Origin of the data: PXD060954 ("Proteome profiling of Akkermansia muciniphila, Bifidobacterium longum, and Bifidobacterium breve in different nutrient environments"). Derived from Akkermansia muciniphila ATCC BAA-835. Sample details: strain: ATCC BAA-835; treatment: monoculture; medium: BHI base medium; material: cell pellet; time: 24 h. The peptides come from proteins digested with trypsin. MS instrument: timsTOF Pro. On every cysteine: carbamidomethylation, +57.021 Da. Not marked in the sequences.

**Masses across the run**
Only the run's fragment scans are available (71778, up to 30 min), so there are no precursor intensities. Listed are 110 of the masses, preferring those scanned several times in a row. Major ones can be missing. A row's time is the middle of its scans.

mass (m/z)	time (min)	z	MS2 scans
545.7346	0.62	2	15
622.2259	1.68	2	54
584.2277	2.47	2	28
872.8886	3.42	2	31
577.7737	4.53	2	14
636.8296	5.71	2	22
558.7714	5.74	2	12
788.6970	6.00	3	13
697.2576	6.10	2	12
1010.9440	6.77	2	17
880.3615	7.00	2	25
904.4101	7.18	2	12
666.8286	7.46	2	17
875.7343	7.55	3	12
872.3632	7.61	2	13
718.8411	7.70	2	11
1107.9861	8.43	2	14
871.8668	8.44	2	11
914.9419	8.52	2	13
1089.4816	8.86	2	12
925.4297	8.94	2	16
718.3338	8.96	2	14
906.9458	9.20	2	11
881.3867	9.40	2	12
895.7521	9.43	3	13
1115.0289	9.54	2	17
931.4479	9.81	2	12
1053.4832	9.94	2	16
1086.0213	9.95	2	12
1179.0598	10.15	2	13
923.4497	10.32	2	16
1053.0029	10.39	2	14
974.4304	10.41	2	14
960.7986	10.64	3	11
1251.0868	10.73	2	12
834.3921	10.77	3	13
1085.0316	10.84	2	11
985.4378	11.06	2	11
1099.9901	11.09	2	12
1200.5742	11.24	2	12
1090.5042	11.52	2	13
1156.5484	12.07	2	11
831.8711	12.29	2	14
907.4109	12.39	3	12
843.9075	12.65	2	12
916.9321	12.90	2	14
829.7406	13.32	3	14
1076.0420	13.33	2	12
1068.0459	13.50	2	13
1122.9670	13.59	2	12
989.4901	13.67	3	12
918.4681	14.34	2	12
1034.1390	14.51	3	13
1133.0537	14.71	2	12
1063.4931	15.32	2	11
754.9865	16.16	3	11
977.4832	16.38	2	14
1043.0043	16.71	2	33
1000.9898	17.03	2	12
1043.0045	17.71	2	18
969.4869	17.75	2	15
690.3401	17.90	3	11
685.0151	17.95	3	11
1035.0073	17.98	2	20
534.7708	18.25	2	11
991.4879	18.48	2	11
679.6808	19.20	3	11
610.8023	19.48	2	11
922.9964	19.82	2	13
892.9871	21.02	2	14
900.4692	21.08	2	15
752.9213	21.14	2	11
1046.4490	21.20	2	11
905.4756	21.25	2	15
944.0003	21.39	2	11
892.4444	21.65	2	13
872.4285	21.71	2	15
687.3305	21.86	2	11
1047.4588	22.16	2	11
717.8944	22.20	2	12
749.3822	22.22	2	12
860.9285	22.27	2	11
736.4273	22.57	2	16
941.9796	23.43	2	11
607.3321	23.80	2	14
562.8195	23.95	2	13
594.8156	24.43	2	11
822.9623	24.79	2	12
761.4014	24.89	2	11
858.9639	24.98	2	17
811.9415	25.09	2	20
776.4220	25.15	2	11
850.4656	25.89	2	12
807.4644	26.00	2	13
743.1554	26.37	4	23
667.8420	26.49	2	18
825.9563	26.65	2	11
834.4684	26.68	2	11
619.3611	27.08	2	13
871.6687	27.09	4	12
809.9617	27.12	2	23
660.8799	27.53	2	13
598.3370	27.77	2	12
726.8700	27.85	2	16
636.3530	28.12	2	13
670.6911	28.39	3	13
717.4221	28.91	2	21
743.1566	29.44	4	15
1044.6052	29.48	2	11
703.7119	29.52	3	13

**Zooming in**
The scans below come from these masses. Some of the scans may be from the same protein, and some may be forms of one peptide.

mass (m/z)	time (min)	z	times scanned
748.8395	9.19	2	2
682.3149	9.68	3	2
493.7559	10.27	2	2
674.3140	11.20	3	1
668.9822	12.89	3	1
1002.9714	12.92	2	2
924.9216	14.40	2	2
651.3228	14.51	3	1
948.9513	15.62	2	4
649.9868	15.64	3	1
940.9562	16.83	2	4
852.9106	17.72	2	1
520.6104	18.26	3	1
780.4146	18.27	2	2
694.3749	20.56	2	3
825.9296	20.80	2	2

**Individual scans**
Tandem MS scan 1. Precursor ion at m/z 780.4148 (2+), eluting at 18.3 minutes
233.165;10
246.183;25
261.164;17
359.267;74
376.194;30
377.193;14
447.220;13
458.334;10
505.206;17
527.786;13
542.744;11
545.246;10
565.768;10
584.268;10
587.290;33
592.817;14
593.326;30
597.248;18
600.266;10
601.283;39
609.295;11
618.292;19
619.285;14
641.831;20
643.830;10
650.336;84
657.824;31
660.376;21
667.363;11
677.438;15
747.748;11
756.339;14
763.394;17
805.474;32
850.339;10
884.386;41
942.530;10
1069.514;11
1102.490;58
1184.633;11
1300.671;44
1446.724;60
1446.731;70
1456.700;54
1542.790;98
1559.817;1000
Candidates:
1. IFDNQHEFAVLVK | high, 99%
From: Tetratricopeptide repeat protein (Amuc_0965, B2UQR2)
Interpreted peaks:
233.165;10 a2
246.183;25 y2
261.164;17 b2
359.267;74 y3
376.194;30 b3
377.193;14 unknown
447.220;13 int. EFAV
458.334;10 y4
505.206;17 int. FDNQ
527.786;13 unknown
542.744;11 b9-H2O^2+
545.246;10 unknown
565.768;10 unknown
584.268;10 unknown
587.290;33 unknown
592.817;14 y10^2+
593.326;30 unknown
597.248;18 unknown
600.266;10 b5-H2O
601.283;39 b10^2+
609.295;11 unknown
618.292;19 b5
619.285;14 unknown
641.831;20 y11-NH3^2+
643.830;10 unknown
650.336;84 y11^2+
657.824;31 b11^2+
660.376;21 unknown
667.363;11 unknown
677.438;15 unknown
747.748;11 unknown
756.339;14 unknown
763.394;17 unknown
805.474;32 y7
850.339;10 unknown
884.386;41 b7
942.530;10 y8
1069.514;11 unknown
1102.490;58 b9
1184.633;11 y10
1300.671;44 unknown
1446.724;60 unknown
1446.731;70 y12
1456.700;54 unknown
1542.790;98 unknown
1559.817;1000 parent

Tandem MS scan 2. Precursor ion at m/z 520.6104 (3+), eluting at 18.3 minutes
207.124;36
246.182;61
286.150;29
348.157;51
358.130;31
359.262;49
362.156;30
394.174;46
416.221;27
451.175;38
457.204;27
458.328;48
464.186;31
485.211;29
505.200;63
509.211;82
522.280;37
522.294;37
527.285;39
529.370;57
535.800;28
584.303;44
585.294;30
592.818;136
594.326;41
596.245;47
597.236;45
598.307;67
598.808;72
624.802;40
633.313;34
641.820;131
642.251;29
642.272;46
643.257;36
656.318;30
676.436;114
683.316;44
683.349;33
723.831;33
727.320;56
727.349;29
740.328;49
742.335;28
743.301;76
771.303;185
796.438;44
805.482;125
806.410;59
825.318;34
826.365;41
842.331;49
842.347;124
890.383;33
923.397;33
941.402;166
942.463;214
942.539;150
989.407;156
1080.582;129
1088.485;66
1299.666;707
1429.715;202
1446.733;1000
The same neutral mass as scan 1, at another charge and at about the same time. The peaks in common include that scan's y2, y3, y4, y7, y8, y10^2+ and y12.
Candidates:
1. IFDNQHEFAVLVK | high, 99%
From: Tetratricopeptide repeat protein (Amuc_0965, B2UQR2)
Interpreted peaks:
207.124;36 unknown
246.182;61 y2
286.150;29 unknown
348.157;51 int. EFA
358.130;31 unknown
359.262;49 y3
362.156;30 unknown
394.174;46 unknown
416.221;27 unknown
451.175;38 unknown
457.204;27 unknown
458.328;48 y4
464.186;31 unknown
485.211;29 int. HEFA
505.200;63 int. FDNQ
509.211;82 int. NQHE
522.280;37 unknown
522.294;37 unknown
527.285;39 y9-NH3^2+
529.370;57 y5
535.800;28 y9^2+
584.303;44 y10-NH3^2+
585.294;30 unknown
592.818;136 y10^2+
594.326;41 unknown
596.245;47 unknown
597.236;45 unknown
598.307;67 unknown
598.808;72 unknown
624.802;40 unknown
633.313;34 unknown
641.820;131 y11-NH3^2+
642.251;29 unknown
642.272;46 unknown
643.257;36 unknown
656.318;30 unknown
676.436;114 y6
683.316;44 unknown
683.349;33 unknown
723.831;33 unknown
727.320;56 unknown
727.349;29 unknown
740.328;49 unknown
742.335;28 unknown
743.301;76 unknown
771.303;185 unknown
796.438;44 unknown
805.482;125 y7
806.410;59 unknown
825.318;34 unknown
826.365;41 unknown
842.331;49 unknown
842.347;124 unknown
890.383;33 unknown
923.397;33 unknown
941.402;166 unknown
942.463;214 unknown
942.539;150 y8
989.407;156 unknown
1080.582;129 unknown
1088.485;66 unknown
1299.666;707 y11
1429.715;202 y12-NH3
1446.733;1000 y12

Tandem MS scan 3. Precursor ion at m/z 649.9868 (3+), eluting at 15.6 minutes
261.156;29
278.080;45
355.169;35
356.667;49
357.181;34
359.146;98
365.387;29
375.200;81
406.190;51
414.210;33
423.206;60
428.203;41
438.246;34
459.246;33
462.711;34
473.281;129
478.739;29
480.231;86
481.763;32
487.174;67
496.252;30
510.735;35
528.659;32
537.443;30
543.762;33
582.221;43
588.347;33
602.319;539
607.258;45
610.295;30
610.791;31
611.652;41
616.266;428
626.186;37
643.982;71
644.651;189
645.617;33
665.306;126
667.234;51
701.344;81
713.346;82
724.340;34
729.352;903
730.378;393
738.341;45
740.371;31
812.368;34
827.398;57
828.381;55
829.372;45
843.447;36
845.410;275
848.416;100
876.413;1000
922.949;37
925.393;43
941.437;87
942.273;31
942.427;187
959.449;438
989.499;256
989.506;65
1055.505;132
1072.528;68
Candidates:
1. SRDQELFINDQELNAR | high, 99%
From: Tetratricopeptide repeat protein (Amuc_0965, B2UQR2)
Interpreted peaks:
261.156;29 int. LF
278.080;45 unknown
355.169;35 unknown
356.667;49 b6-NH3^2+
357.181;34 y6-NH3^2+
359.146;98 unknown
365.387;29 unknown
375.200;81 int. FIN
406.190;51 unknown
414.210;33 y7-H2O^2+
423.206;60 y7^2+
428.203;41 unknown
438.246;34 unknown
459.246;33 unknown
462.711;34 unknown
473.281;129 y4
478.739;29 unknown
480.231;86 y8^2+
481.763;32 unknown
487.174;67 int. NDQE
496.252;30 unknown
510.735;35 unknown
528.659;32 unknown
537.443;30 unknown
543.762;33 b9-NH3^2+
582.221;43 unknown
588.347;33 unknown
602.319;539 y5
607.258;45 unknown
610.295;30 unknown
610.791;31 unknown
611.652;41 unknown
616.266;428 b5
626.186;37 unknown
643.982;71 parent-H2O^3+
644.651;189 unknown
645.617;33 unknown
665.306;126 b11-NH3^2+
667.234;51 unknown
701.344;81 unknown
713.346;82 y6-NH3
724.340;34 unknown
729.352;903 b6
730.378;393 y6
738.341;45 b12^2+
740.371;31 unknown
812.368;34 unknown
827.398;57 y7-H2O
828.381;55 y7-NH3
829.372;45 unknown
843.447;36 unknown
845.410;275 y7
848.416;100 unknown
876.413;1000 b7
922.949;37 unknown
925.393;43 unknown
941.437;87 y8-H2O
942.273;31 unknown
942.427;187 y8-NH3
959.449;438 y8
989.499;256 unknown
989.506;65 b8
1055.505;132 y9-NH3
1072.528;68 y9

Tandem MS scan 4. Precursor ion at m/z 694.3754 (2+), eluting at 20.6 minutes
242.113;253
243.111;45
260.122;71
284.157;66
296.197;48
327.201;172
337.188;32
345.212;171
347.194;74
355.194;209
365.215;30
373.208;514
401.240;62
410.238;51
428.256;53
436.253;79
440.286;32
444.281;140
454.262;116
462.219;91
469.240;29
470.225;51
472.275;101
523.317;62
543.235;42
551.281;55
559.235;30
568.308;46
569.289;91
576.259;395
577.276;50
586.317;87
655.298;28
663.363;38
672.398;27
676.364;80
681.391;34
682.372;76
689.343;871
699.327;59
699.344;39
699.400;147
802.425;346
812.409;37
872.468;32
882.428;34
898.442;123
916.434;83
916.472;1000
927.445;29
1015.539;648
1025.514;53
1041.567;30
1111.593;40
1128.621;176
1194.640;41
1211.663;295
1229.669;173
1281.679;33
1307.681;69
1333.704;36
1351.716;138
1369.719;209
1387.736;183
Candidates:
1. ASTLVNLLNDAEK | high, 99%
From: Tetratricopeptide repeat protein (Amuc_0965, B2UQR2)
Interpreted peaks:
242.113;253 b3-H2O
243.111;45 unknown
260.122;71 b3
284.157;66 unknown
296.197;48 unknown
327.201;172 int. LVN
337.188;32 unknown
345.212;171 a4
347.194;74 y3
355.194;209 b4-H2O
365.215;30 unknown
373.208;514 b4
401.240;62 int. STLV
410.238;51 unknown
428.256;53 unknown
436.253;79 unknown
440.286;32 int. LVNL
444.281;140 a5
454.262;116 b5-H2O
462.219;91 y4
469.240;29 unknown
470.225;51 unknown
472.275;101 b5
523.317;62 unknown
543.235;42 unknown
551.281;55 unknown
559.235;30 y5-NH3
568.308;46 b6-H2O
569.289;91 b6-NH3
576.259;395 y5
577.276;50 unknown
586.317;87 b6
655.298;28 unknown
663.363;38 unknown
672.398;27 unknown
676.364;80 unknown
681.391;34 b7-H2O
682.372;76 b7-NH3
689.343;871 y6
699.327;59 unknown
699.344;39 unknown
699.400;147 b7
802.425;346 y7
812.409;37 unknown
872.468;32 unknown
882.428;34 unknown
898.442;123 unknown
916.434;83 unknown
916.472;1000 y8
927.445;29 unknown
1015.539;648 y9
1025.514;53 unknown
1041.567;30 b10
1111.593;40 y10-NH3
1128.621;176 y10
1194.640;41 unknown
1211.663;295 y11-H2O
1229.669;173 y11
1281.679;33 unknown
1307.681;69 unknown
1333.704;36 unknown
1351.716;138 unknown
1369.719;209 unknown
1387.736;183 parent

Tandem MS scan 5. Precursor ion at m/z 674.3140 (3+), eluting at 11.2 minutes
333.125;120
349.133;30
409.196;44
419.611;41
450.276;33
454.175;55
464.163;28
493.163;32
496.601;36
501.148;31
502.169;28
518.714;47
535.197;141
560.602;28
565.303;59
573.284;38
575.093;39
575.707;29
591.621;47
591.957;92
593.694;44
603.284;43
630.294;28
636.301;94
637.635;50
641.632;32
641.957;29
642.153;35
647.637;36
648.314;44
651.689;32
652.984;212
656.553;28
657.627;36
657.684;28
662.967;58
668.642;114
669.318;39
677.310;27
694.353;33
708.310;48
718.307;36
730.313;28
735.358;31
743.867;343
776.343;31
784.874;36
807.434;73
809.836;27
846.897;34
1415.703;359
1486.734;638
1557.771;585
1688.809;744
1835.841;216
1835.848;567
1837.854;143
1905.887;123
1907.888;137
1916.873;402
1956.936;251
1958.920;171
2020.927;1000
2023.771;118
Candidates:
1. NAM(ox)MAAGQQSHALEDFKR | high, 98%
From: Tetratricopeptide repeat protein (Amuc_0965, B2UQR2)
Interpreted peaks:
333.125;120 b3
349.133;30 unknown
409.196;44 unknown
419.611;41 unknown
450.276;33 y3
454.175;55 unknown
464.163;28 b4
493.163;32 unknown
496.601;36 unknown
501.148;31 unknown
502.169;28 unknown
518.714;47 unknown
535.197;141 b5
560.602;28 unknown
565.303;59 y4
573.284;38 unknown
575.093;39 unknown
575.707;29 unknown
591.621;47 unknown
591.957;92 unknown
593.694;44 unknown
603.284;43 unknown
630.294;28 unknown
636.301;94 y17^3+
637.635;50 unknown
641.632;32 unknown
641.957;29 unknown
642.153;35 unknown
647.637;36 unknown
648.314;44 unknown
651.689;32 unknown
652.984;212 parent-CH4SO^3+
656.553;28 unknown
657.627;36 unknown
657.684;28 unknown
662.967;58 unknown
668.642;114 parent-NH3^3+
669.318;39 unknown
677.310;27 unknown
694.353;33 y5
708.310;48 unknown
718.307;36 unknown
730.313;28 unknown
735.358;31 y13-NH3^2+
743.867;343 y13^2+
776.343;31 unknown
784.874;36 unknown
807.434;73 y6
809.836;27 unknown
846.897;34 unknown
1415.703;359 y12
1486.734;638 y13
1557.771;585 y14
1688.809;744 y15
1835.841;216 unknown
1835.848;567 y16
1837.854;143 unknown
1905.887;123 unknown
1907.888;137 unknown
1916.873;402 unknown
1956.936;251 unknown
1958.920;171 unknown
2020.927;1000 parent
2023.771;118 unknown

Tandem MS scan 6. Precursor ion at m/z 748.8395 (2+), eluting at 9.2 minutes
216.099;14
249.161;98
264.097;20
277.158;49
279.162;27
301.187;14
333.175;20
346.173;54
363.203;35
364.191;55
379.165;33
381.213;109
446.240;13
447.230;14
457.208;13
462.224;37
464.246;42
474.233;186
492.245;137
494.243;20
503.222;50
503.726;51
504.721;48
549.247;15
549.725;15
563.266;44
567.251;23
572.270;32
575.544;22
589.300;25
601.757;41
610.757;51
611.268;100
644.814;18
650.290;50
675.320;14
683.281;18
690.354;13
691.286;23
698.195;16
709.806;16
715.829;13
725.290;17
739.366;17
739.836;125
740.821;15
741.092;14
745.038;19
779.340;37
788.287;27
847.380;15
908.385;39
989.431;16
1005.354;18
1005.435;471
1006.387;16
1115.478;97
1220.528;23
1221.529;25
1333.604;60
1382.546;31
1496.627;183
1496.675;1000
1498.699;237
Candidates:
1. YLSQPEESTEDAK | high, 99%
From: Tetratricopeptide repeat protein (Amuc_0965, B2UQR2)
Interpreted peaks:
216.099;14 int. SQ
249.161;98 a2
264.097;20 unknown
277.158;49 b2
279.162;27 unknown
301.187;14 unknown
333.175;20 y3
346.173;54 b3-H2O
363.203;35 unknown
364.191;55 b3
379.165;33 unknown
381.213;109 unknown
446.240;13 unknown
447.230;14 unknown
457.208;13 unknown
462.224;37 y4
464.246;42 a4
474.233;186 b4-H2O
492.245;137 b4
494.243;20 unknown
503.222;50 y9^2+
503.726;51 y9^2+ isotope
504.721;48 unknown
549.247;15 unknown
549.725;15 unknown
563.266;44 y5
567.251;23 y10^2+
572.270;32 b5-NH3
575.544;22 unknown
589.300;25 b5
601.757;41 y11-H2O^2+
610.757;51 y11^2+
611.268;100 unknown
644.814;18 unknown
650.290;50 y6
675.320;14 unknown
683.281;18 unknown
690.354;13 unknown
691.286;23 unknown
698.195;16 unknown
709.806;16 unknown
715.829;13 unknown
725.290;17 unknown
739.366;17 unknown
739.836;125 parent-H2O^2+
740.821;15 unknown
741.092;14 unknown
745.038;19 unknown
779.340;37 y7
788.287;27 unknown
847.380;15 b7
908.385;39 y8
989.431;16 unknown
1005.354;18 unknown
1005.435;471 y9
1006.387;16 unknown
1115.478;97 y10-H2O
1220.528;23 y11
1221.529;25 y11 isotope
1333.604;60 y12
1382.546;31 unknown
1496.627;183 unknown
1496.675;1000 parent
1498.699;237 unknown

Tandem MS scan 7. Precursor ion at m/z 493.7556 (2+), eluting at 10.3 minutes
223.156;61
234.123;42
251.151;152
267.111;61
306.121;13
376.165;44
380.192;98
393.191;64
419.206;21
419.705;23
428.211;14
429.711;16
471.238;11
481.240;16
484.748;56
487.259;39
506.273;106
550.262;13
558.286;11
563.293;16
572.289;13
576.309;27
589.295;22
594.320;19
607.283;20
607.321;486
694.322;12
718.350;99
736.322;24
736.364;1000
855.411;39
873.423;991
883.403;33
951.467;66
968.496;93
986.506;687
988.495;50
Candidates:
1. LHETLSMR | high, 99%
From: Tetratricopeptide repeat protein (Amuc_0965, B2UQR2)
Interpreted peaks:
223.156;61 a2
234.123;42 unknown
251.151;152 b2
267.111;61 int. HE
306.121;13 unknown
376.165;44 y3-NH3
380.192;98 b3
393.191;64 y3
419.206;21 unknown
419.705;23 unknown
428.211;14 y7-H2O^2+
429.711;16 unknown
471.238;11 unknown
481.240;16 b4
484.748;56 parent-H2O^2+
487.259;39 unknown
506.273;106 y4
550.262;13 unknown
558.286;11 unknown
563.293;16 unknown
572.289;13 unknown
576.309;27 b5-H2O
589.295;22 unknown
594.320;19 b5
607.283;20 unknown
607.321;486 y5
694.322;12 unknown
718.350;99 y6-H2O
736.322;24 unknown
736.364;1000 y6
855.411;39 y7-H2O
873.423;991 y7
883.403;33 unknown
951.467;66 unknown
968.496;93 unknown
986.506;687 parent
988.495;50 unknown

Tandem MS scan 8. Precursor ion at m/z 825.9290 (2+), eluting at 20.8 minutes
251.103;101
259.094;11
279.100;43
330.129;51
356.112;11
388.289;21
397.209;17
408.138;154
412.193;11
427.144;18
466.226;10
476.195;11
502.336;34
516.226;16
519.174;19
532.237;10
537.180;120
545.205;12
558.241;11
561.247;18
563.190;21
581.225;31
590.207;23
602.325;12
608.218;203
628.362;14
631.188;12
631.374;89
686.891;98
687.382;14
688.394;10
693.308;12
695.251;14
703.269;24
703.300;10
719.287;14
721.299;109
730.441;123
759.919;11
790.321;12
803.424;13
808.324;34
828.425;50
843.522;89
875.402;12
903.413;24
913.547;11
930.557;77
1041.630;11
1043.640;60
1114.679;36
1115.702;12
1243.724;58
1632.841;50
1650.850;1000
Candidates:
1. DYEEALSLVENLKK | high, 99%
From: Tetratricopeptide repeat protein (Amuc_0965, B2UQR2)
Interpreted peaks:
251.103;101 a2
259.094;11 unknown
279.100;43 b2
330.129;51 int. EEA
356.112;11 unknown
388.289;21 y3
397.209;17 unknown
408.138;154 b3
412.193;11 unknown
427.144;18 unknown
466.226;10 unknown
476.195;11 unknown
502.336;34 y4
516.226;16 unknown
519.174;19 b4-H2O
532.237;10 unknown
537.180;120 b4
545.205;12 unknown
558.241;11 unknown
561.247;18 unknown
563.190;21 unknown
581.225;31 unknown
590.207;23 b5-H2O
602.325;12 unknown
608.218;203 b5
628.362;14 unknown
631.188;12 unknown
631.374;89 y5
686.891;98 y12^2+
687.382;14 unknown
688.394;10 unknown
693.308;12 a6
695.251;14 unknown
703.269;24 unknown
703.300;10 unknown
719.287;14 unknown
721.299;109 b6
730.441;123 y6
759.919;11 unknown
790.321;12 b7-H2O
803.424;13 unknown
808.324;34 b7
828.425;50 unknown
843.522;89 y7
875.402;12 unknown
903.413;24 b8-H2O
913.547;11 unknown
930.557;77 y8
1041.630;11 unknown
1043.640;60 y9
1114.679;36 y10
1115.702;12 unknown
1243.724;58 y11
1632.841;50 unknown
1650.850;1000 parent

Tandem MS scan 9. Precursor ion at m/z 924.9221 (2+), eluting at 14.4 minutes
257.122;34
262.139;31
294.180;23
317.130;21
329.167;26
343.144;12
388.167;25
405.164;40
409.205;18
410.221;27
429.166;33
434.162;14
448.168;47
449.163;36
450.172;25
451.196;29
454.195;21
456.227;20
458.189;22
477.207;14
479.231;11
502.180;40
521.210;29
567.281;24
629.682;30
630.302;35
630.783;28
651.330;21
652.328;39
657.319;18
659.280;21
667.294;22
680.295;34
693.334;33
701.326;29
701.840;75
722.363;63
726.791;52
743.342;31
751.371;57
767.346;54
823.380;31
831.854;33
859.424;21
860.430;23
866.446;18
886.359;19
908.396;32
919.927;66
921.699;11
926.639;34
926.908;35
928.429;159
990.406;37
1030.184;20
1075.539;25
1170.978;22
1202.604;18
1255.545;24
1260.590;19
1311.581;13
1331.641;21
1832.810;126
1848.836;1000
Candidates:
1. NAMMAAGQQSHALEDFK | fairly high, 90%
From: Tetratricopeptide repeat protein (Amuc_0965, B2UQR2)
Interpreted peaks:
257.122;34 unknown
262.139;31 unknown
294.180;23 y2
317.130;21 b3
329.167;26 unknown
343.144;12 unknown
388.167;25 unknown
405.164;40 unknown
409.205;18 y3
410.221;27 unknown
429.166;33 unknown
434.162;14 unknown
448.168;47 b4
449.163;36 unknown
450.172;25 unknown
451.196;29 unknown
454.195;21 unknown
456.227;20 unknown
458.189;22 unknown
477.207;14 unknown
479.231;11 unknown
502.180;40 b5-NH3
521.210;29 unknown
567.281;24 unknown
629.682;30 unknown
630.302;35 y11^2+
630.783;28 unknown
651.330;21 y5
652.328;39 unknown
657.319;18 unknown
659.280;21 unknown
667.294;22 unknown
680.295;34 unknown
693.334;33 unknown
701.326;29 y13^2+
701.840;75 unknown
722.363;63 y6
726.791;52 unknown
743.342;31 unknown
751.371;57 unknown
767.346;54 unknown
823.380;31 y15-H2O^2+
831.854;33 unknown
859.424;21 y7
860.430;23 y7 isotope
866.446;18 unknown
886.359;19 b9-NH3
908.396;32 unknown
919.927;66 unknown
921.699;11 unknown
926.639;34 unknown
926.908;35 unknown
928.429;159 y8-H2O
990.406;37 b10
1030.184;20 unknown
1075.539;25 unknown
1170.978;22 unknown
1202.604;18 unknown
1255.545;24 unknown
1260.590;19 unknown
1311.581;13 b13
1331.641;21 unknown
1832.810;126 unknown
1848.836;1000 parent

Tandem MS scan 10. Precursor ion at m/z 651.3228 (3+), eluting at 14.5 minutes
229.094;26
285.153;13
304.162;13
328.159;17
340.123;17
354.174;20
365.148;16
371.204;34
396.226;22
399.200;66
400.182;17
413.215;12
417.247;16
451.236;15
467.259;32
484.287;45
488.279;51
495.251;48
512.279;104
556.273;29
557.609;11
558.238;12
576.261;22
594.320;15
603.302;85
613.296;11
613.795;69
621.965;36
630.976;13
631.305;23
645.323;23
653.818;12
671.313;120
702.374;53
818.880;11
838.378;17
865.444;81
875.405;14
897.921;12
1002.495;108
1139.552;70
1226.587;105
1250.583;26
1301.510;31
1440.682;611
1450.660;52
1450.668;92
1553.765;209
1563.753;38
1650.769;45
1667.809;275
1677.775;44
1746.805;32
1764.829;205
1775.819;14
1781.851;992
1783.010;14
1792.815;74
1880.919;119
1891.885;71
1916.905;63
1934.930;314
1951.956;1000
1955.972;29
Candidates:
1. AVNNLVDSHHYVDALER | high, 99%
From: Tetratricopeptide repeat protein (Amuc_0965, B2UQR2)
Interpreted peaks:
229.094;26 int. NN
285.153;13 b3
304.162;13 y2
328.159;17 int. VNN
340.123;17 int. DSH
354.174;20 unknown
365.148;16 unknown
371.204;34 a4
396.226;22 unknown
399.200;66 b4
400.182;17 unknown
413.215;12 unknown
417.247;16 y3
451.236;15 unknown
467.259;32 unknown
484.287;45 a5
488.279;51 y4
495.251;48 b5-NH3
512.279;104 b5
556.273;29 unknown
557.609;11 unknown
558.238;12 unknown
576.261;22 unknown
594.320;15 b6-NH3
603.302;85 y5
613.296;11 unknown
613.795;69 y10^2+
621.965;36 unknown
630.976;13 unknown
631.305;23 unknown
645.323;23 parent-H2O^3+
653.818;12 unknown
671.313;120 y11^2+
702.374;53 y6
818.880;11 unknown
838.378;17 unknown
865.444;81 y7
875.405;14 unknown
897.921;12 unknown
1002.495;108 y8
1139.552;70 y9
1226.587;105 y10
1250.583;26 b11
1301.510;31 unknown
1440.682;611 y12
1450.660;52 unknown
1450.668;92 unknown
1553.765;209 y13
1563.753;38 unknown
1650.769;45 y14-NH3
1667.809;275 y14
1677.775;44 unknown
1746.805;32 unknown
1764.829;205 y15-NH3
1775.819;14 unknown
1781.851;992 y15
1783.010;14 unknown
1792.815;74 unknown
1880.919;119 y16
1891.885;71 unknown
1916.905;63 unknown
1934.930;314 unknown
1951.956;1000 parent
1955.972;29 unknown

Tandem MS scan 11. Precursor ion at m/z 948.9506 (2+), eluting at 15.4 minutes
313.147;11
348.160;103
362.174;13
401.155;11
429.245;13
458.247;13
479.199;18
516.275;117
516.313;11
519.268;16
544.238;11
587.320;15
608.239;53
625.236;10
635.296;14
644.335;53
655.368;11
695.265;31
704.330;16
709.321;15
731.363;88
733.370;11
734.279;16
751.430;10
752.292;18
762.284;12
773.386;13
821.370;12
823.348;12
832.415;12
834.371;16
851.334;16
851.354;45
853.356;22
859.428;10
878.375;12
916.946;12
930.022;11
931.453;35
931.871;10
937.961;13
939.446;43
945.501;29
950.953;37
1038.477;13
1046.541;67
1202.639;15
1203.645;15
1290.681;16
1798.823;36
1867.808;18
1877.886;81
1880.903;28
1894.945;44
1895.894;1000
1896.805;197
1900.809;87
Candidates:
1. M(ox)SLMESGVTTISGAPSGQK | fairly high, 90%
2. MSLM(ox)ESGVTTISGAPSGQK | very low, 10%
Positional isomers that this scan does not fully resolve.
From: Tetratricopeptide repeat protein (Amuc_0965, B2UQR2)
Interpreted peaks (top candidate):
313.147;11 int. SGAP
348.160;103 b3
362.174;13 unknown
401.155;11 unknown
429.245;13 unknown
458.247;13 unknown
479.199;18 b4
516.275;117 y5
516.313;11 unknown
519.268;16 unknown
544.238;11 b5-CH4SO
587.320;15 y6
608.239;53 b5
625.236;10 unknown
635.296;14 unknown
644.335;53 y7
655.368;11 unknown
695.265;31 b6
704.330;16 unknown
709.321;15 unknown
731.363;88 y8
733.370;11 unknown
734.279;16 b7-H2O
751.430;10 unknown
752.292;18 b7
762.284;12 unknown
773.386;13 unknown
821.370;12 unknown
823.348;12 unknown
832.415;12 unknown
834.371;16 unknown
851.334;16 unknown
851.354;45 b8
853.356;22 unknown
859.428;10 unknown
878.375;12 unknown
916.946;12 unknown
930.022;11 unknown
931.453;35 unknown
931.871;10 unknown
937.961;13 unknown
939.446;43 unknown
945.501;29 y10
950.953;37 unknown
1038.477;13 unknown
1046.541;67 y11
1202.639;15 y13
1203.645;15 y13 isotope
1290.681;16 unknown
1798.823;36 unknown
1867.808;18 unknown
1877.886;81 unknown
1880.903;28 unknown
1894.945;44 unknown
1895.894;1000 unknown
1896.805;197 unknown
1900.809;87 unknown

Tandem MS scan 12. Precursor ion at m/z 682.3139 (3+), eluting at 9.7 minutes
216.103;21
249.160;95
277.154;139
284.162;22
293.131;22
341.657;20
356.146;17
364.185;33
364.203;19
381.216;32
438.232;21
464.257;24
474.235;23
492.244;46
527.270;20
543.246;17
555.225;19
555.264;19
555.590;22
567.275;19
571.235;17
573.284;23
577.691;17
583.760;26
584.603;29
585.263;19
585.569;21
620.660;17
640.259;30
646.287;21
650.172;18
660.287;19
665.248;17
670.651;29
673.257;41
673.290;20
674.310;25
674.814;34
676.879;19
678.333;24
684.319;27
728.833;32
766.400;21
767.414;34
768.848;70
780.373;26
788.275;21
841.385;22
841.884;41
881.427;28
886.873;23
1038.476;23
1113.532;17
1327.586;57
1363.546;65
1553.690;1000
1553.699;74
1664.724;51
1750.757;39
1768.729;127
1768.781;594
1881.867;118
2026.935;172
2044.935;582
Against scan 6, this peptide measures about 548.26 Da heavier. Shared peaks include scan 6's b2, b3 and b4. Shifted by that mass, divided by the ion's charge: that scan's y3 to 881.43 (y7 here), y7 to 1327.59 (y11 here), y9 to 1553.70 (y13 here), y10^2+ to 841.39 (y14^2+ here), y11 to 1768.78 (y15 here).
Candidates:
1. YLSQPEESTEDAKEYQK | high, 99%
From: Tetratricopeptide repeat protein (Amuc_0965, B2UQR2)
Interpreted peaks:
216.103;21 unknown
249.160;95 a2
277.154;139 b2
284.162;22 unknown
293.131;22 unknown
341.657;20 unknown
356.146;17 int. PEE
364.185;33 b3
364.203;19 unknown
381.216;32 unknown
438.232;21 y3
464.257;24 unknown
474.235;23 b4-H2O
492.244;46 b4
527.270;20 unknown
543.246;17 unknown
555.225;19 unknown
555.264;19 unknown
555.590;22 unknown
567.275;19 y4
571.235;17 unknown
573.284;23 unknown
577.691;17 unknown
583.760;26 unknown
584.603;29 unknown
585.263;19 unknown
585.569;21 unknown
620.660;17 unknown
640.259;30 unknown
646.287;21 unknown
650.172;18 unknown
660.287;19 unknown
665.248;17 unknown
670.651;29 unknown
673.257;41 unknown
673.290;20 unknown
674.310;25 unknown
674.814;34 unknown
676.879;19 unknown
678.333;24 y5-NH3
684.319;27 unknown
728.833;32 y12^2+
766.400;21 y6
767.414;34 unknown
768.848;70 y13-NH3^2+
780.373;26 unknown
788.275;21 unknown
841.385;22 y14^2+
841.884;41 y14^2+ isotope
881.427;28 y7
886.873;23 unknown
1038.476;23 unknown
1113.532;17 unknown
1327.586;57 y11
1363.546;65 unknown
1553.690;1000 unknown
1553.699;74 y13
1664.724;51 y14-NH3
1750.757;39 y15-H2O
1768.729;127 unknown
1768.781;594 y15
1881.867;118 y16
2026.935;172 unknown
2044.935;582 parent

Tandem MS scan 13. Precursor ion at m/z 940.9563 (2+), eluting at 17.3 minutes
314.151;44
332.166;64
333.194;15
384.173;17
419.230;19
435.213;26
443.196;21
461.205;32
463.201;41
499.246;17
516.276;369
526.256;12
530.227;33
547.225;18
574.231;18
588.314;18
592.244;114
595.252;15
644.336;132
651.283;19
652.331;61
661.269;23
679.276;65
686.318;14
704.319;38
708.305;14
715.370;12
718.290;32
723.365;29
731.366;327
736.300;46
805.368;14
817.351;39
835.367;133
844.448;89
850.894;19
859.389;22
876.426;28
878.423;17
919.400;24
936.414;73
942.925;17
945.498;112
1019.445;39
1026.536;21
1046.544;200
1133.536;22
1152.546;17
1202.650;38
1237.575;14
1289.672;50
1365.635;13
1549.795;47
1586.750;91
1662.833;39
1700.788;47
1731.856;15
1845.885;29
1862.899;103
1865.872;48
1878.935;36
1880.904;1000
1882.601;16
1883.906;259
Against scan 11, this peptide measures about 15.99 Da lighter. The peaks in common include scan 11's y5, y7, y8, y10 and y11. Moved by the same mass: scan 11's b3 to 332.17, b4 to 463.20, b5 to 592.24, b6 to 679.28, b7 to 736.30.
Candidates:
1. MSLMESGVTTISGAPSGQK | high, 99%
From: Tetratricopeptide repeat protein (Amuc_0965, B2UQR2)
Interpreted peaks:
314.151;44 b3-H2O
332.166;64 b3
333.194;15 unknown
384.173;17 unknown
419.230;19 unknown
435.213;26 unknown
443.196;21 unknown
461.205;32 int. SLME
463.201;41 b4
499.246;17 y5-NH3
516.276;369 y5
526.256;12 unknown
530.227;33 unknown
547.225;18 unknown
574.231;18 b5-H2O
588.314;18 unknown
592.244;114 b5
595.252;15 unknown
644.336;132 y7
651.283;19 a6
652.331;61 unknown
661.269;23 b6-H2O
679.276;65 b6
686.318;14 unknown
704.319;38 unknown
708.305;14 a7
715.370;12 unknown
718.290;32 b7-H2O
723.365;29 unknown
731.366;327 y8
736.300;46 b7
805.368;14 unknown
817.351;39 b8-H2O
835.367;133 b8
844.448;89 y9
850.894;19 unknown
859.389;22 unknown
876.426;28 unknown
878.423;17 unknown
919.400;24 unknown
936.414;73 b9
942.925;17 unknown
945.498;112 y10
1019.445;39 b10-H2O
1026.536;21 unknown
1046.544;200 y11
1133.536;22 unknown
1152.546;17 unknown
1202.650;38 unknown
1237.575;14 b12
1289.672;50 y14
1365.635;13 b14
1549.795;47 unknown
1586.750;91 unknown
1662.833;39 y17
1700.788;47 unknown
1731.856;15 y18-H2O
1845.885;29 unknown
1862.899;103 unknown
1865.872;48 unknown
1878.935;36 unknown
1880.904;1000 parent
1882.601;16 unknown
1883.906;259 unknown

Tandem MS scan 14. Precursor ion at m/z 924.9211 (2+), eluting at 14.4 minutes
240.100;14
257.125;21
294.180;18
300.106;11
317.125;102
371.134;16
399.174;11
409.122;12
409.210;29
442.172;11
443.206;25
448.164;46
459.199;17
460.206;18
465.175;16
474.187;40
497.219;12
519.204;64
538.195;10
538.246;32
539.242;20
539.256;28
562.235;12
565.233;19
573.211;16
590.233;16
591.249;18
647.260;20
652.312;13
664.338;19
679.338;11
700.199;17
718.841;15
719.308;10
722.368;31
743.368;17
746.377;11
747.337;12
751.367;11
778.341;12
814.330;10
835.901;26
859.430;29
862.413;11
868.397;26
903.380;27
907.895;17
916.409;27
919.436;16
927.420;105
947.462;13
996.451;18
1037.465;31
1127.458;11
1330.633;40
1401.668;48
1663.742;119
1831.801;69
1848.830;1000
Same precursor as scan 9 and at about the same time. Recurring here: scan 9's b3, b4, y2, y3, y6 and y7.
Candidates:
1. NAMMAAGQQSHALEDFK | high, 99%
From: Tetratricopeptide repeat protein (Amuc_0965, B2UQR2)
Interpreted peaks:
240.100;14 unknown
257.125;21 int. AGQ
294.180;18 y2
300.106;11 b3-NH3
317.125;102 b3
371.134;16 unknown
399.174;11 unknown
409.122;12 unknown
409.210;29 y3
442.172;11 unknown
443.206;25 unknown
448.164;46 b4
459.199;17 unknown
460.206;18 unknown
465.175;16 unknown
474.187;40 unknown
497.219;12 unknown
519.204;64 b5
538.195;10 unknown
538.246;32 y4
539.242;20 unknown
539.256;28 unknown
562.235;12 unknown
565.233;19 unknown
573.211;16 b6-NH3
590.233;16 b6
591.249;18 b12-NH3^2+
647.260;20 b7
652.312;13 unknown
664.338;19 unknown
679.338;11 unknown
700.199;17 unknown
718.841;15 unknown
719.308;10 unknown
722.368;31 y6
743.368;17 unknown
746.377;11 unknown
747.337;12 unknown
751.367;11 unknown
778.341;12 b15^2+
814.330;10 unknown
835.901;26 unknown
859.430;29 y7
862.413;11 unknown
868.397;26 unknown
903.380;27 b9
907.895;17 unknown
916.409;27 parent-NH3^2+
919.436;16 unknown
927.420;105 unknown
947.462;13 unknown
996.451;18 unknown
1037.465;31 unknown
1127.458;11 b11
1330.633;40 y12
1401.668;48 y13
1663.742;119 y15
1831.801;69 unknown
1848.830;1000 parent

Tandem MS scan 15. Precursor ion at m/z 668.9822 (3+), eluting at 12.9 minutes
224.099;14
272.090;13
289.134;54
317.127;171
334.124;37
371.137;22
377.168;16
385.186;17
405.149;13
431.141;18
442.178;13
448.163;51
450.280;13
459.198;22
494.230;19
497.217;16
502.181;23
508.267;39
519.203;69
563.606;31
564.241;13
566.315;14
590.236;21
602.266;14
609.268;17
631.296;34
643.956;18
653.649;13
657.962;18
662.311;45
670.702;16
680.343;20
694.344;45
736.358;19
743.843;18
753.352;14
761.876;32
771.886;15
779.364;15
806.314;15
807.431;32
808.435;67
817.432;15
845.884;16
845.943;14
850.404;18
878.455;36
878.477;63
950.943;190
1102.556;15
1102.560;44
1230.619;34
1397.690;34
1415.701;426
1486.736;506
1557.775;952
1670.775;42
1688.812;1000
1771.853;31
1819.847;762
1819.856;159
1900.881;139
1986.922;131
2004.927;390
Compared with scan 5, this peptide measures about 16.00 Da lighter. The peaks in common include scan 5's y3, y5, y6, y12, y13, y14 and y15. Moved by the same mass: scan 5's b3 to 317.13, b4 to 448.16, b5 to 519.20, y16 to 1819.86.
Candidates:
1. NAMMAAGQQSHALEDFKR | high, 99%
From: Tetratricopeptide repeat protein (Amuc_0965, B2UQR2)
Interpreted peaks:
224.099;14 unknown
272.090;13 unknown
289.134;54 a3
317.127;171 b3
334.124;37 int. AMM
371.137;22 unknown
377.168;16 unknown
385.186;17 unknown
405.149;13 unknown
431.141;18 b4-NH3
442.178;13 unknown
448.163;51 b4
450.280;13 y3
459.198;22 unknown
494.230;19 unknown
497.217;16 unknown
502.181;23 b5-NH3
508.267;39 y8^2+
519.203;69 b5
563.606;31 y15^3+
564.241;13 b11^2+
566.315;14 unknown
590.236;21 b6
602.266;14 unknown
609.268;17 unknown
631.296;34 unknown
643.956;18 unknown
653.649;13 unknown
657.962;18 unknown
662.311;45 unknown
670.702;16 unknown
680.343;20 unknown
694.344;45 y5
736.358;19 unknown
743.843;18 unknown
753.352;14 unknown
761.876;32 unknown
771.886;15 unknown
779.364;15 unknown
806.314;15 unknown
807.431;32 y6
808.435;67 unknown
817.432;15 unknown
845.884;16 unknown
845.943;14 unknown
850.404;18 unknown
878.455;36 unknown
878.477;63 y7
950.943;190 unknown
1102.556;15 unknown
1102.560;44 y9
1230.619;34 y10
1397.690;34 y12-H2O
1415.701;426 y12
1486.736;506 y13
1557.775;952 y14
1670.775;42 unknown
1688.812;1000 y15
1771.853;31 unknown
1819.847;762 unknown
1819.856;159 y16
1900.881;139 unknown
1986.922;131 unknown
2004.927;390 parent

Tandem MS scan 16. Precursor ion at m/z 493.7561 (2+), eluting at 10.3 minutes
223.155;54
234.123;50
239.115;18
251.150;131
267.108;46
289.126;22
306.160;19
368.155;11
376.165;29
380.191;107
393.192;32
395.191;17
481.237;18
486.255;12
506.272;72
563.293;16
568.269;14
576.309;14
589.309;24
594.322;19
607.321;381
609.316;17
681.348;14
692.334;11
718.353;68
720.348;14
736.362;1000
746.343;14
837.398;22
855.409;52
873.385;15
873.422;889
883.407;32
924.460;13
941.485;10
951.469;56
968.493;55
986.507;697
The same precursor as scan 7 and at about the same time. Shared peaks include that scan's b3, b4, b5, y3, y4, y5, y6 and y7.
Candidates:
1. LHETLSMR | high, 99%
From: Tetratricopeptide repeat protein (Amuc_0965, B2UQR2)
Interpreted peaks:
223.155;54 a2
234.123;50 unknown
239.115;18 int. HE-CO
251.150;131 b2
267.108;46 int. HE
289.126;22 unknown
306.160;19 y2
368.155;11 int. HET
376.165;29 y3-NH3
380.191;107 b3
393.192;32 y3
395.191;17 unknown
481.237;18 b4
486.255;12 unknown
506.272;72 y4
563.293;16 unknown
568.269;14 unknown
576.309;14 b5-H2O
589.309;24 y5-H2O
594.322;19 b5
607.321;381 y5
609.316;17 unknown
681.348;14 b6
692.334;11 unknown
718.353;68 y6-H2O
720.348;14 unknown
736.362;1000 y6
746.343;14 unknown
837.398;22 unknown
855.409;52 y7-H2O
873.385;15 unknown
873.422;889 y7
883.407;32 unknown
924.460;13 unknown
941.485;10 unknown
951.469;56 unknown
968.493;55 unknown
986.507;697 parent

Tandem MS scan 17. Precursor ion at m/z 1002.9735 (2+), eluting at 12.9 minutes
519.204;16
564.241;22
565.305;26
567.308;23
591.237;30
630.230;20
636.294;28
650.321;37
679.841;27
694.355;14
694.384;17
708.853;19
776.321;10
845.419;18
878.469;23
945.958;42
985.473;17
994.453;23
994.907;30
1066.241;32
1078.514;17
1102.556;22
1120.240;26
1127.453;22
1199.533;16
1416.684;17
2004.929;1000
The same neutral mass as scan 15, at another charge and at about the same time. The peaks in common include scan 15's b5, b11^2+, y5, y7 and y9.
Candidates:
1. NAMMAAGQQSHALEDFKR | fairly high, 90%
From: Tetratricopeptide repeat protein (Amuc_0965, B2UQR2)
Interpreted peaks:
519.204;16 b5
564.241;22 b11^2+
565.305;26 y4
567.308;23 unknown
591.237;30 b12-NH3^2+
630.230;20 b7-NH3
636.294;28 unknown
650.321;37 unknown
679.841;27 y11^2+
694.355;14 y5
694.384;17 unknown
708.853;19 unknown
776.321;10 unknown
845.419;18 unknown
878.469;23 y7
945.958;42 y17^2+
985.473;17 unknown
994.453;23 parent-NH3^2+
994.907;30 unknown
1066.241;32 unknown
1078.514;17 unknown
1102.556;22 y9
1120.240;26 unknown
1127.453;22 b11
1199.533;16 unknown
1416.684;17 unknown
2004.929;1000 parent

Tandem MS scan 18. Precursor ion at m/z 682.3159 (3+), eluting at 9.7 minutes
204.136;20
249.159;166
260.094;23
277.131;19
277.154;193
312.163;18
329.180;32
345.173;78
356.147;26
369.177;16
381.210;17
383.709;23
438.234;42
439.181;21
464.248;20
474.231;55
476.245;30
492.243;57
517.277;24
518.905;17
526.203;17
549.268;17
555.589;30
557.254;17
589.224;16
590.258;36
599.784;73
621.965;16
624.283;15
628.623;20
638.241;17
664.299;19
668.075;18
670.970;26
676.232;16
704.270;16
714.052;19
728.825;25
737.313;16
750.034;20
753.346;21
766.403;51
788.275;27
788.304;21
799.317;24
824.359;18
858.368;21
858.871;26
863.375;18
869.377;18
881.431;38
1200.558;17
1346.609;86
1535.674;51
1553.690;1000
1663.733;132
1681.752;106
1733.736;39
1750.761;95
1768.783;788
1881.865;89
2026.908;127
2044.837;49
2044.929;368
Same precursor as scan 12 and at about the same time. Recurring here: scan 12's b4, y3, y6, y7, y12^2+, y13, y15 and y16.
Candidates:
1. YLSQPEESTEDAKEYQK | high, 99%
From: Tetratricopeptide repeat protein (Amuc_0965, B2UQR2)
Interpreted peaks:
204.136;20 unknown
249.159;166 a2
260.094;23 unknown
277.131;19 unknown
277.154;193 b2
312.163;18 unknown
329.180;32 int. LSQ
345.173;78 unknown
356.147;26 int. PEE
369.177;16 unknown
381.210;17 unknown
383.709;23 y6^2+
438.234;42 y3
439.181;21 unknown
464.248;20 a4
474.231;55 b4-H2O
476.245;30 unknown
492.243;57 b4
517.277;24 unknown
518.905;17 unknown
526.203;17 unknown
549.268;17 y4-H2O
555.589;30 unknown
557.254;17 unknown
589.224;16 unknown
590.258;36 unknown
599.784;73 y10^2+
621.965;16 unknown
624.283;15 unknown
628.623;20 unknown
638.241;17 unknown
664.299;19 y11^2+
668.075;18 unknown
670.970;26 unknown
676.232;16 unknown
704.270;16 unknown
714.052;19 unknown
728.825;25 y12^2+
737.313;16 unknown
750.034;20 unknown
753.346;21 unknown
766.403;51 y6
788.275;27 unknown
788.304;21 unknown
799.317;24 unknown
824.359;18 unknown
858.368;21 unknown
858.871;26 unknown
863.375;18 unknown
869.377;18 unknown
881.431;38 y7
1200.558;17 unknown
1346.609;86 unknown
1535.674;51 y13-H2O
1553.690;1000 y13
1663.733;132 y14-H2O
1681.752;106 y14
1733.736;39 unknown
1750.761;95 y15-H2O
1768.783;788 y15
1881.865;89 y16
2026.908;127 unknown
2044.837;49 unknown
2044.929;368 parent

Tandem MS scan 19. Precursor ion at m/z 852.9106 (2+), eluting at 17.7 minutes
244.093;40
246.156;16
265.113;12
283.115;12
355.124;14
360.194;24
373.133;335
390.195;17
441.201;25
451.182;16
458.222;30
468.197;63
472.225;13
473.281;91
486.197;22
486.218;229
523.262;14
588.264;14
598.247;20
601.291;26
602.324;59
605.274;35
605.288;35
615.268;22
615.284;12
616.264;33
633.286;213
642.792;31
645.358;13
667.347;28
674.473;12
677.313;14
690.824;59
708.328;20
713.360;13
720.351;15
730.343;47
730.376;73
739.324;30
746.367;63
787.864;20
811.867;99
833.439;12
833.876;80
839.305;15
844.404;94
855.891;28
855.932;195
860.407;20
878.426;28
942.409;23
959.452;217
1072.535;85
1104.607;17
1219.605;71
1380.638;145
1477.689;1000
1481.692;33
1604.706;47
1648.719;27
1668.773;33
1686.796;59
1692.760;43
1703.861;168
Against scan 3, this peptide measures about 243.13 Da lighter. The peaks in common include that scan's y4, y5, y6, y8 and y9. Shifted by that mass: that scan's b5 to 373.13 (b3 here), b6 to 486.22 (b4 here), b7 to 633.29 (b5 here), b8 to 746.37 (b6 here).
Candidates:
1. DQELFINDQELNAR | high, 99%
From: Tetratricopeptide repeat protein (Amuc_0965, B2UQR2)
Interpreted peaks:
244.093;40 b2
246.156;16 y2
265.113;12 unknown
283.115;12 unknown
355.124;14 b3-H2O
360.194;24 y3
373.133;335 b3
390.195;17 unknown
441.201;25 unknown
451.182;16 unknown
458.222;30 a4
468.197;63 unknown
472.225;13 unknown
473.281;91 y4
486.197;22 unknown
486.218;229 b4
523.262;14 unknown
588.264;14 unknown
598.247;20 unknown
601.291;26 y10-H2O^2+
602.324;59 y5
605.274;35 unknown
605.288;35 a5
615.268;22 unknown
615.284;12 b5-H2O
616.264;33 b5-NH3
633.286;213 b5
642.792;31 unknown
645.358;13 unknown
667.347;28 unknown
674.473;12 unknown
677.313;14 unknown
690.824;59 unknown
708.328;20 unknown
713.360;13 y6-NH3
720.351;15 unknown
730.343;47 unknown
730.376;73 y6
739.324;30 unknown
746.367;63 b6
787.864;20 unknown
811.867;99 unknown
833.439;12 unknown
833.876;80 unknown
839.305;15 unknown
844.404;94 parent-NH3^2+
855.891;28 unknown
855.932;195 unknown
860.407;20 b7
878.426;28 unknown
942.409;23 unknown
959.452;217 y8
1072.535;85 y9
1104.607;17 unknown
1219.605;71 y10
1380.638;145 unknown
1477.689;1000 unknown
1481.692;33 unknown
1604.706;47 unknown
1648.719;27 unknown
1668.773;33 unknown
1686.796;59 unknown
1692.760;43 unknown
1703.861;168 unknown

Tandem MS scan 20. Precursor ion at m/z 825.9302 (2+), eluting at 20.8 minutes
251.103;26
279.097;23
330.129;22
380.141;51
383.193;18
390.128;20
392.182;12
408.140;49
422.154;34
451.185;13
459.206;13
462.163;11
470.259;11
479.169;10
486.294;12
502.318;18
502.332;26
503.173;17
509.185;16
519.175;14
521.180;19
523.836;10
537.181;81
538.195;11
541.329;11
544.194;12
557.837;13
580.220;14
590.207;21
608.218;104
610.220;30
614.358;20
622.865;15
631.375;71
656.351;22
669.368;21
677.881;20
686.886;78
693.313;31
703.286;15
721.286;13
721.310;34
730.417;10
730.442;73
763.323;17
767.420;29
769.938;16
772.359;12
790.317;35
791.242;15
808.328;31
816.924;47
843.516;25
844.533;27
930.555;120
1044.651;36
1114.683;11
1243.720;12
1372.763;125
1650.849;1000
Same precursor as scan 8 and at about the same time. Shared peaks include scan 8's b7, y4, y5, y6, y8, y10, y11 and y12^2+.
Candidates:
1. DYEEALSLVENLKK | high, 99%
From: Tetratricopeptide repeat protein (Amuc_0965, B2UQR2)
Interpreted peaks:
251.103;26 a2
279.097;23 b2
330.129;22 int. EEA
380.141;51 a3
383.193;18 unknown
390.128;20 b3-H2O
392.182;12 unknown
408.140;49 b3
422.154;34 int. YEE
451.185;13 unknown
459.206;13 unknown
462.163;11 unknown
470.259;11 unknown
479.169;10 unknown
486.294;12 unknown
502.318;18 unknown
502.332;26 y4
503.173;17 unknown
509.185;16 a4
519.175;14 b4-H2O
521.180;19 unknown
523.836;10 unknown
537.181;81 b4
538.195;11 unknown
541.329;11 unknown
544.194;12 unknown
557.837;13 y10^2+
580.220;14 a5
590.207;21 b5-H2O
608.218;104 b5
610.220;30 unknown
614.358;20 unknown
622.865;15 unknown
631.375;71 y5
656.351;22 unknown
669.368;21 unknown
677.881;20 y12-H2O^2+
686.886;78 y12^2+
693.313;31 unknown
703.286;15 b6-H2O
721.286;13 unknown
721.310;34 unknown
730.417;10 unknown
730.442;73 y6
763.323;17 unknown
767.420;29 unknown
769.938;16 unknown
772.359;12 unknown
790.317;35 b7-H2O
791.242;15 unknown
808.328;31 b7
816.924;47 parent-H2O^2+
843.516;25 unknown
844.533;27 unknown
930.555;120 y8
1044.651;36 unknown
1114.683;11 y10
1243.720;12 y11
1372.763;125 y12
1650.849;1000 parent

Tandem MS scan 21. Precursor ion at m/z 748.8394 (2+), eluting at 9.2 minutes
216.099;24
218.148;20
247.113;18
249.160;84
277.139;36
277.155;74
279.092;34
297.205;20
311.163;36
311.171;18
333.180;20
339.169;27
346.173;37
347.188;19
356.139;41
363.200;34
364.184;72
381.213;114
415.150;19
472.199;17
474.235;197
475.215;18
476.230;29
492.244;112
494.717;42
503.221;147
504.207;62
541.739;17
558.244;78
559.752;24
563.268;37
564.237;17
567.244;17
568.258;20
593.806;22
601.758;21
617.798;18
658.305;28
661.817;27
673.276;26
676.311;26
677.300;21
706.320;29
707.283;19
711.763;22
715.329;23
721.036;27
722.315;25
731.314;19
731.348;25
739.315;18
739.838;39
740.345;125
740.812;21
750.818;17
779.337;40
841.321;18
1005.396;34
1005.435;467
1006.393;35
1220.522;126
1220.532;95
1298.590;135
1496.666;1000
The same precursor as scan 6 and at about the same time. The peaks in common include that scan's b4, y3, y5, y7, y9, y9^2+, y10^2+ and y11.
Candidates:
1. YLSQPEESTEDAK | high, 99%
From: Tetratricopeptide repeat protein (Amuc_0965, B2UQR2)
Interpreted peaks:
216.099;24 unknown
218.148;20 y2
247.113;18 unknown
249.160;84 a2
277.139;36 unknown
277.155;74 b2
279.092;34 unknown
297.205;20 unknown
311.163;36 unknown
311.171;18 unknown
333.180;20 y3
339.169;27 unknown
346.173;37 b3-H2O
347.188;19 unknown
356.139;41 unknown
363.200;34 unknown
364.184;72 b3
381.213;114 unknown
415.150;19 unknown
472.199;17 unknown
474.235;197 b4-H2O
475.215;18 b4-NH3
476.230;29 unknown
492.244;112 b4
494.717;42 y9-NH3^2+
503.221;147 y9^2+
504.207;62 unknown
541.739;17 unknown
558.244;78 y10-H2O^2+
559.752;24 unknown
563.268;37 y5
564.237;17 unknown
567.244;17 y10^2+
568.258;20 unknown
593.806;22 unknown
601.758;21 y11-H2O^2+
617.798;18 unknown
658.305;28 y12-H2O^2+
661.817;27 unknown
673.276;26 unknown
676.311;26 unknown
677.300;21 unknown
706.320;29 unknown
707.283;19 unknown
711.763;22 unknown
715.329;23 unknown
721.036;27 unknown
722.315;25 unknown
731.314;19 unknown
731.348;25 unknown
739.315;18 unknown
739.838;39 parent-H2O^2+
740.345;125 unknown
740.812;21 unknown
750.818;17 unknown
779.337;40 y7
841.321;18 unknown
1005.396;34 unknown
1005.435;467 y9
1006.393;35 unknown
1220.522;126 unknown
1220.532;95 y11
1298.590;135 unknown
1496.666;1000 parent

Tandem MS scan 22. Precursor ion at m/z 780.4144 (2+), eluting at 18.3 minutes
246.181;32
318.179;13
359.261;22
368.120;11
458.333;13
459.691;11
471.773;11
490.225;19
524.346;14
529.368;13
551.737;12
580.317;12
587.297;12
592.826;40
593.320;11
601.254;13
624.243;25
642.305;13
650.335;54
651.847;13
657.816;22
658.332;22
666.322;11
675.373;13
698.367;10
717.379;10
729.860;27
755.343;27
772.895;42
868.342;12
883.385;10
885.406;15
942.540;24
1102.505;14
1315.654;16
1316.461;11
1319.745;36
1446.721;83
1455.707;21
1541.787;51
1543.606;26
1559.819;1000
Same precursor as scan 1 and at about the same time. The peaks in common include scan 1's b11^2+, y2, y3, y4, y8, y10^2+, y11^2+ and y12.
Candidates:
1. IFDNQHEFAVLVK | high, 99%
From: Tetratricopeptide repeat protein (Amuc_0965, B2UQR2)
Interpreted peaks:
246.181;32 y2
318.179;13 int. FAV
359.261;22 y3
368.120;11 unknown
458.333;13 y4
459.691;11 unknown
471.773;11 y8^2+
490.225;19 b4
524.346;14 unknown
529.368;13 y5
551.737;12 unknown
580.317;12 unknown
587.297;12 unknown
592.826;40 y10^2+
593.320;11 unknown
601.254;13 b5-NH3
624.243;25 unknown
642.305;13 unknown
650.335;54 y11^2+
651.847;13 unknown
657.816;22 b11^2+
658.332;22 unknown
666.322;11 unknown
675.373;13 unknown
698.367;10 b12-H2O^2+
717.379;10 unknown
729.860;27 unknown
755.343;27 b6
772.895;42 unknown
868.342;12 unknown
883.385;10 unknown
885.406;15 unknown
942.540;24 y8
1102.505;14 b9
1315.654;16 unknown
1316.461;11 unknown
1319.745;36 unknown
1446.721;83 y12
1455.707;21 unknown
1541.787;51 unknown
1543.606;26 unknown
1559.819;1000 parent

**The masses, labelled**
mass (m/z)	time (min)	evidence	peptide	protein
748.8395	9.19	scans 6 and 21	YLSQPEESTEDAK	Tetratricopeptide repeat protein (B2UQR2)
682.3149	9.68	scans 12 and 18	YLSQPEESTEDAKEYQK	Tetratricopeptide repeat protein (B2UQR2)
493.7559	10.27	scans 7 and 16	LHETLSMR	Tetratricopeptide repeat protein (B2UQR2)
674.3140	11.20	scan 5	NAM(ox)MAAGQQSHALEDFKR	Tetratricopeptide repeat protein (B2UQR2)
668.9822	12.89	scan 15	NAMMAAGQQSHALEDFKR	Tetratricopeptide repeat protein (B2UQR2)
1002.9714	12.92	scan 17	NAMMAAGQQSHALEDFKR	Tetratricopeptide repeat protein (B2UQR2)
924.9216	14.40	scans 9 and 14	NAMMAAGQQSHALEDFK	Tetratricopeptide repeat protein (B2UQR2)
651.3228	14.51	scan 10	AVNNLVDSHHYVDALER	Tetratricopeptide repeat protein (B2UQR2)
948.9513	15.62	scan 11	M(ox)SLMESGVTTISGAPSGQK (site uncertain)	Tetratricopeptide repeat protein (B2UQR2)
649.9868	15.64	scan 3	SRDQELFINDQELNAR	Tetratricopeptide repeat protein (B2UQR2)
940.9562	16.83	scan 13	MSLMESGVTTISGAPSGQK	Tetratricopeptide repeat protein (B2UQR2)
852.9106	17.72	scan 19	DQELFINDQELNAR	Tetratricopeptide repeat protein (B2UQR2)
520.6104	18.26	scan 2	IFDNQHEFAVLVK	Tetratricopeptide repeat protein (B2UQR2)
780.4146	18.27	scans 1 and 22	IFDNQHEFAVLVK	Tetratricopeptide repeat protein (B2UQR2)
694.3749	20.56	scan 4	ASTLVNLLNDAEK	Tetratricopeptide repeat protein (B2UQR2)
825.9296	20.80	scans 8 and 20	DYEEALSLVENLKK	Tetratricopeptide repeat protein (B2UQR2)

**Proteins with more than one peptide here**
- Scans 1, 2, 3, 4, 5, 6, 7, 8, 9, 10, 11, 12, 13, 14, 15, 16, 17, 18, 19, 20, 21 and 22: 12 peptides of Tetratricopeptide repeat protein (Amuc_0965, B2UQR2). These scans cover residues 87-103, 108-115, 183-201, 327-343, 386-399, 461-478, 488-500, 547-562 and 570-582 of its 624 residues.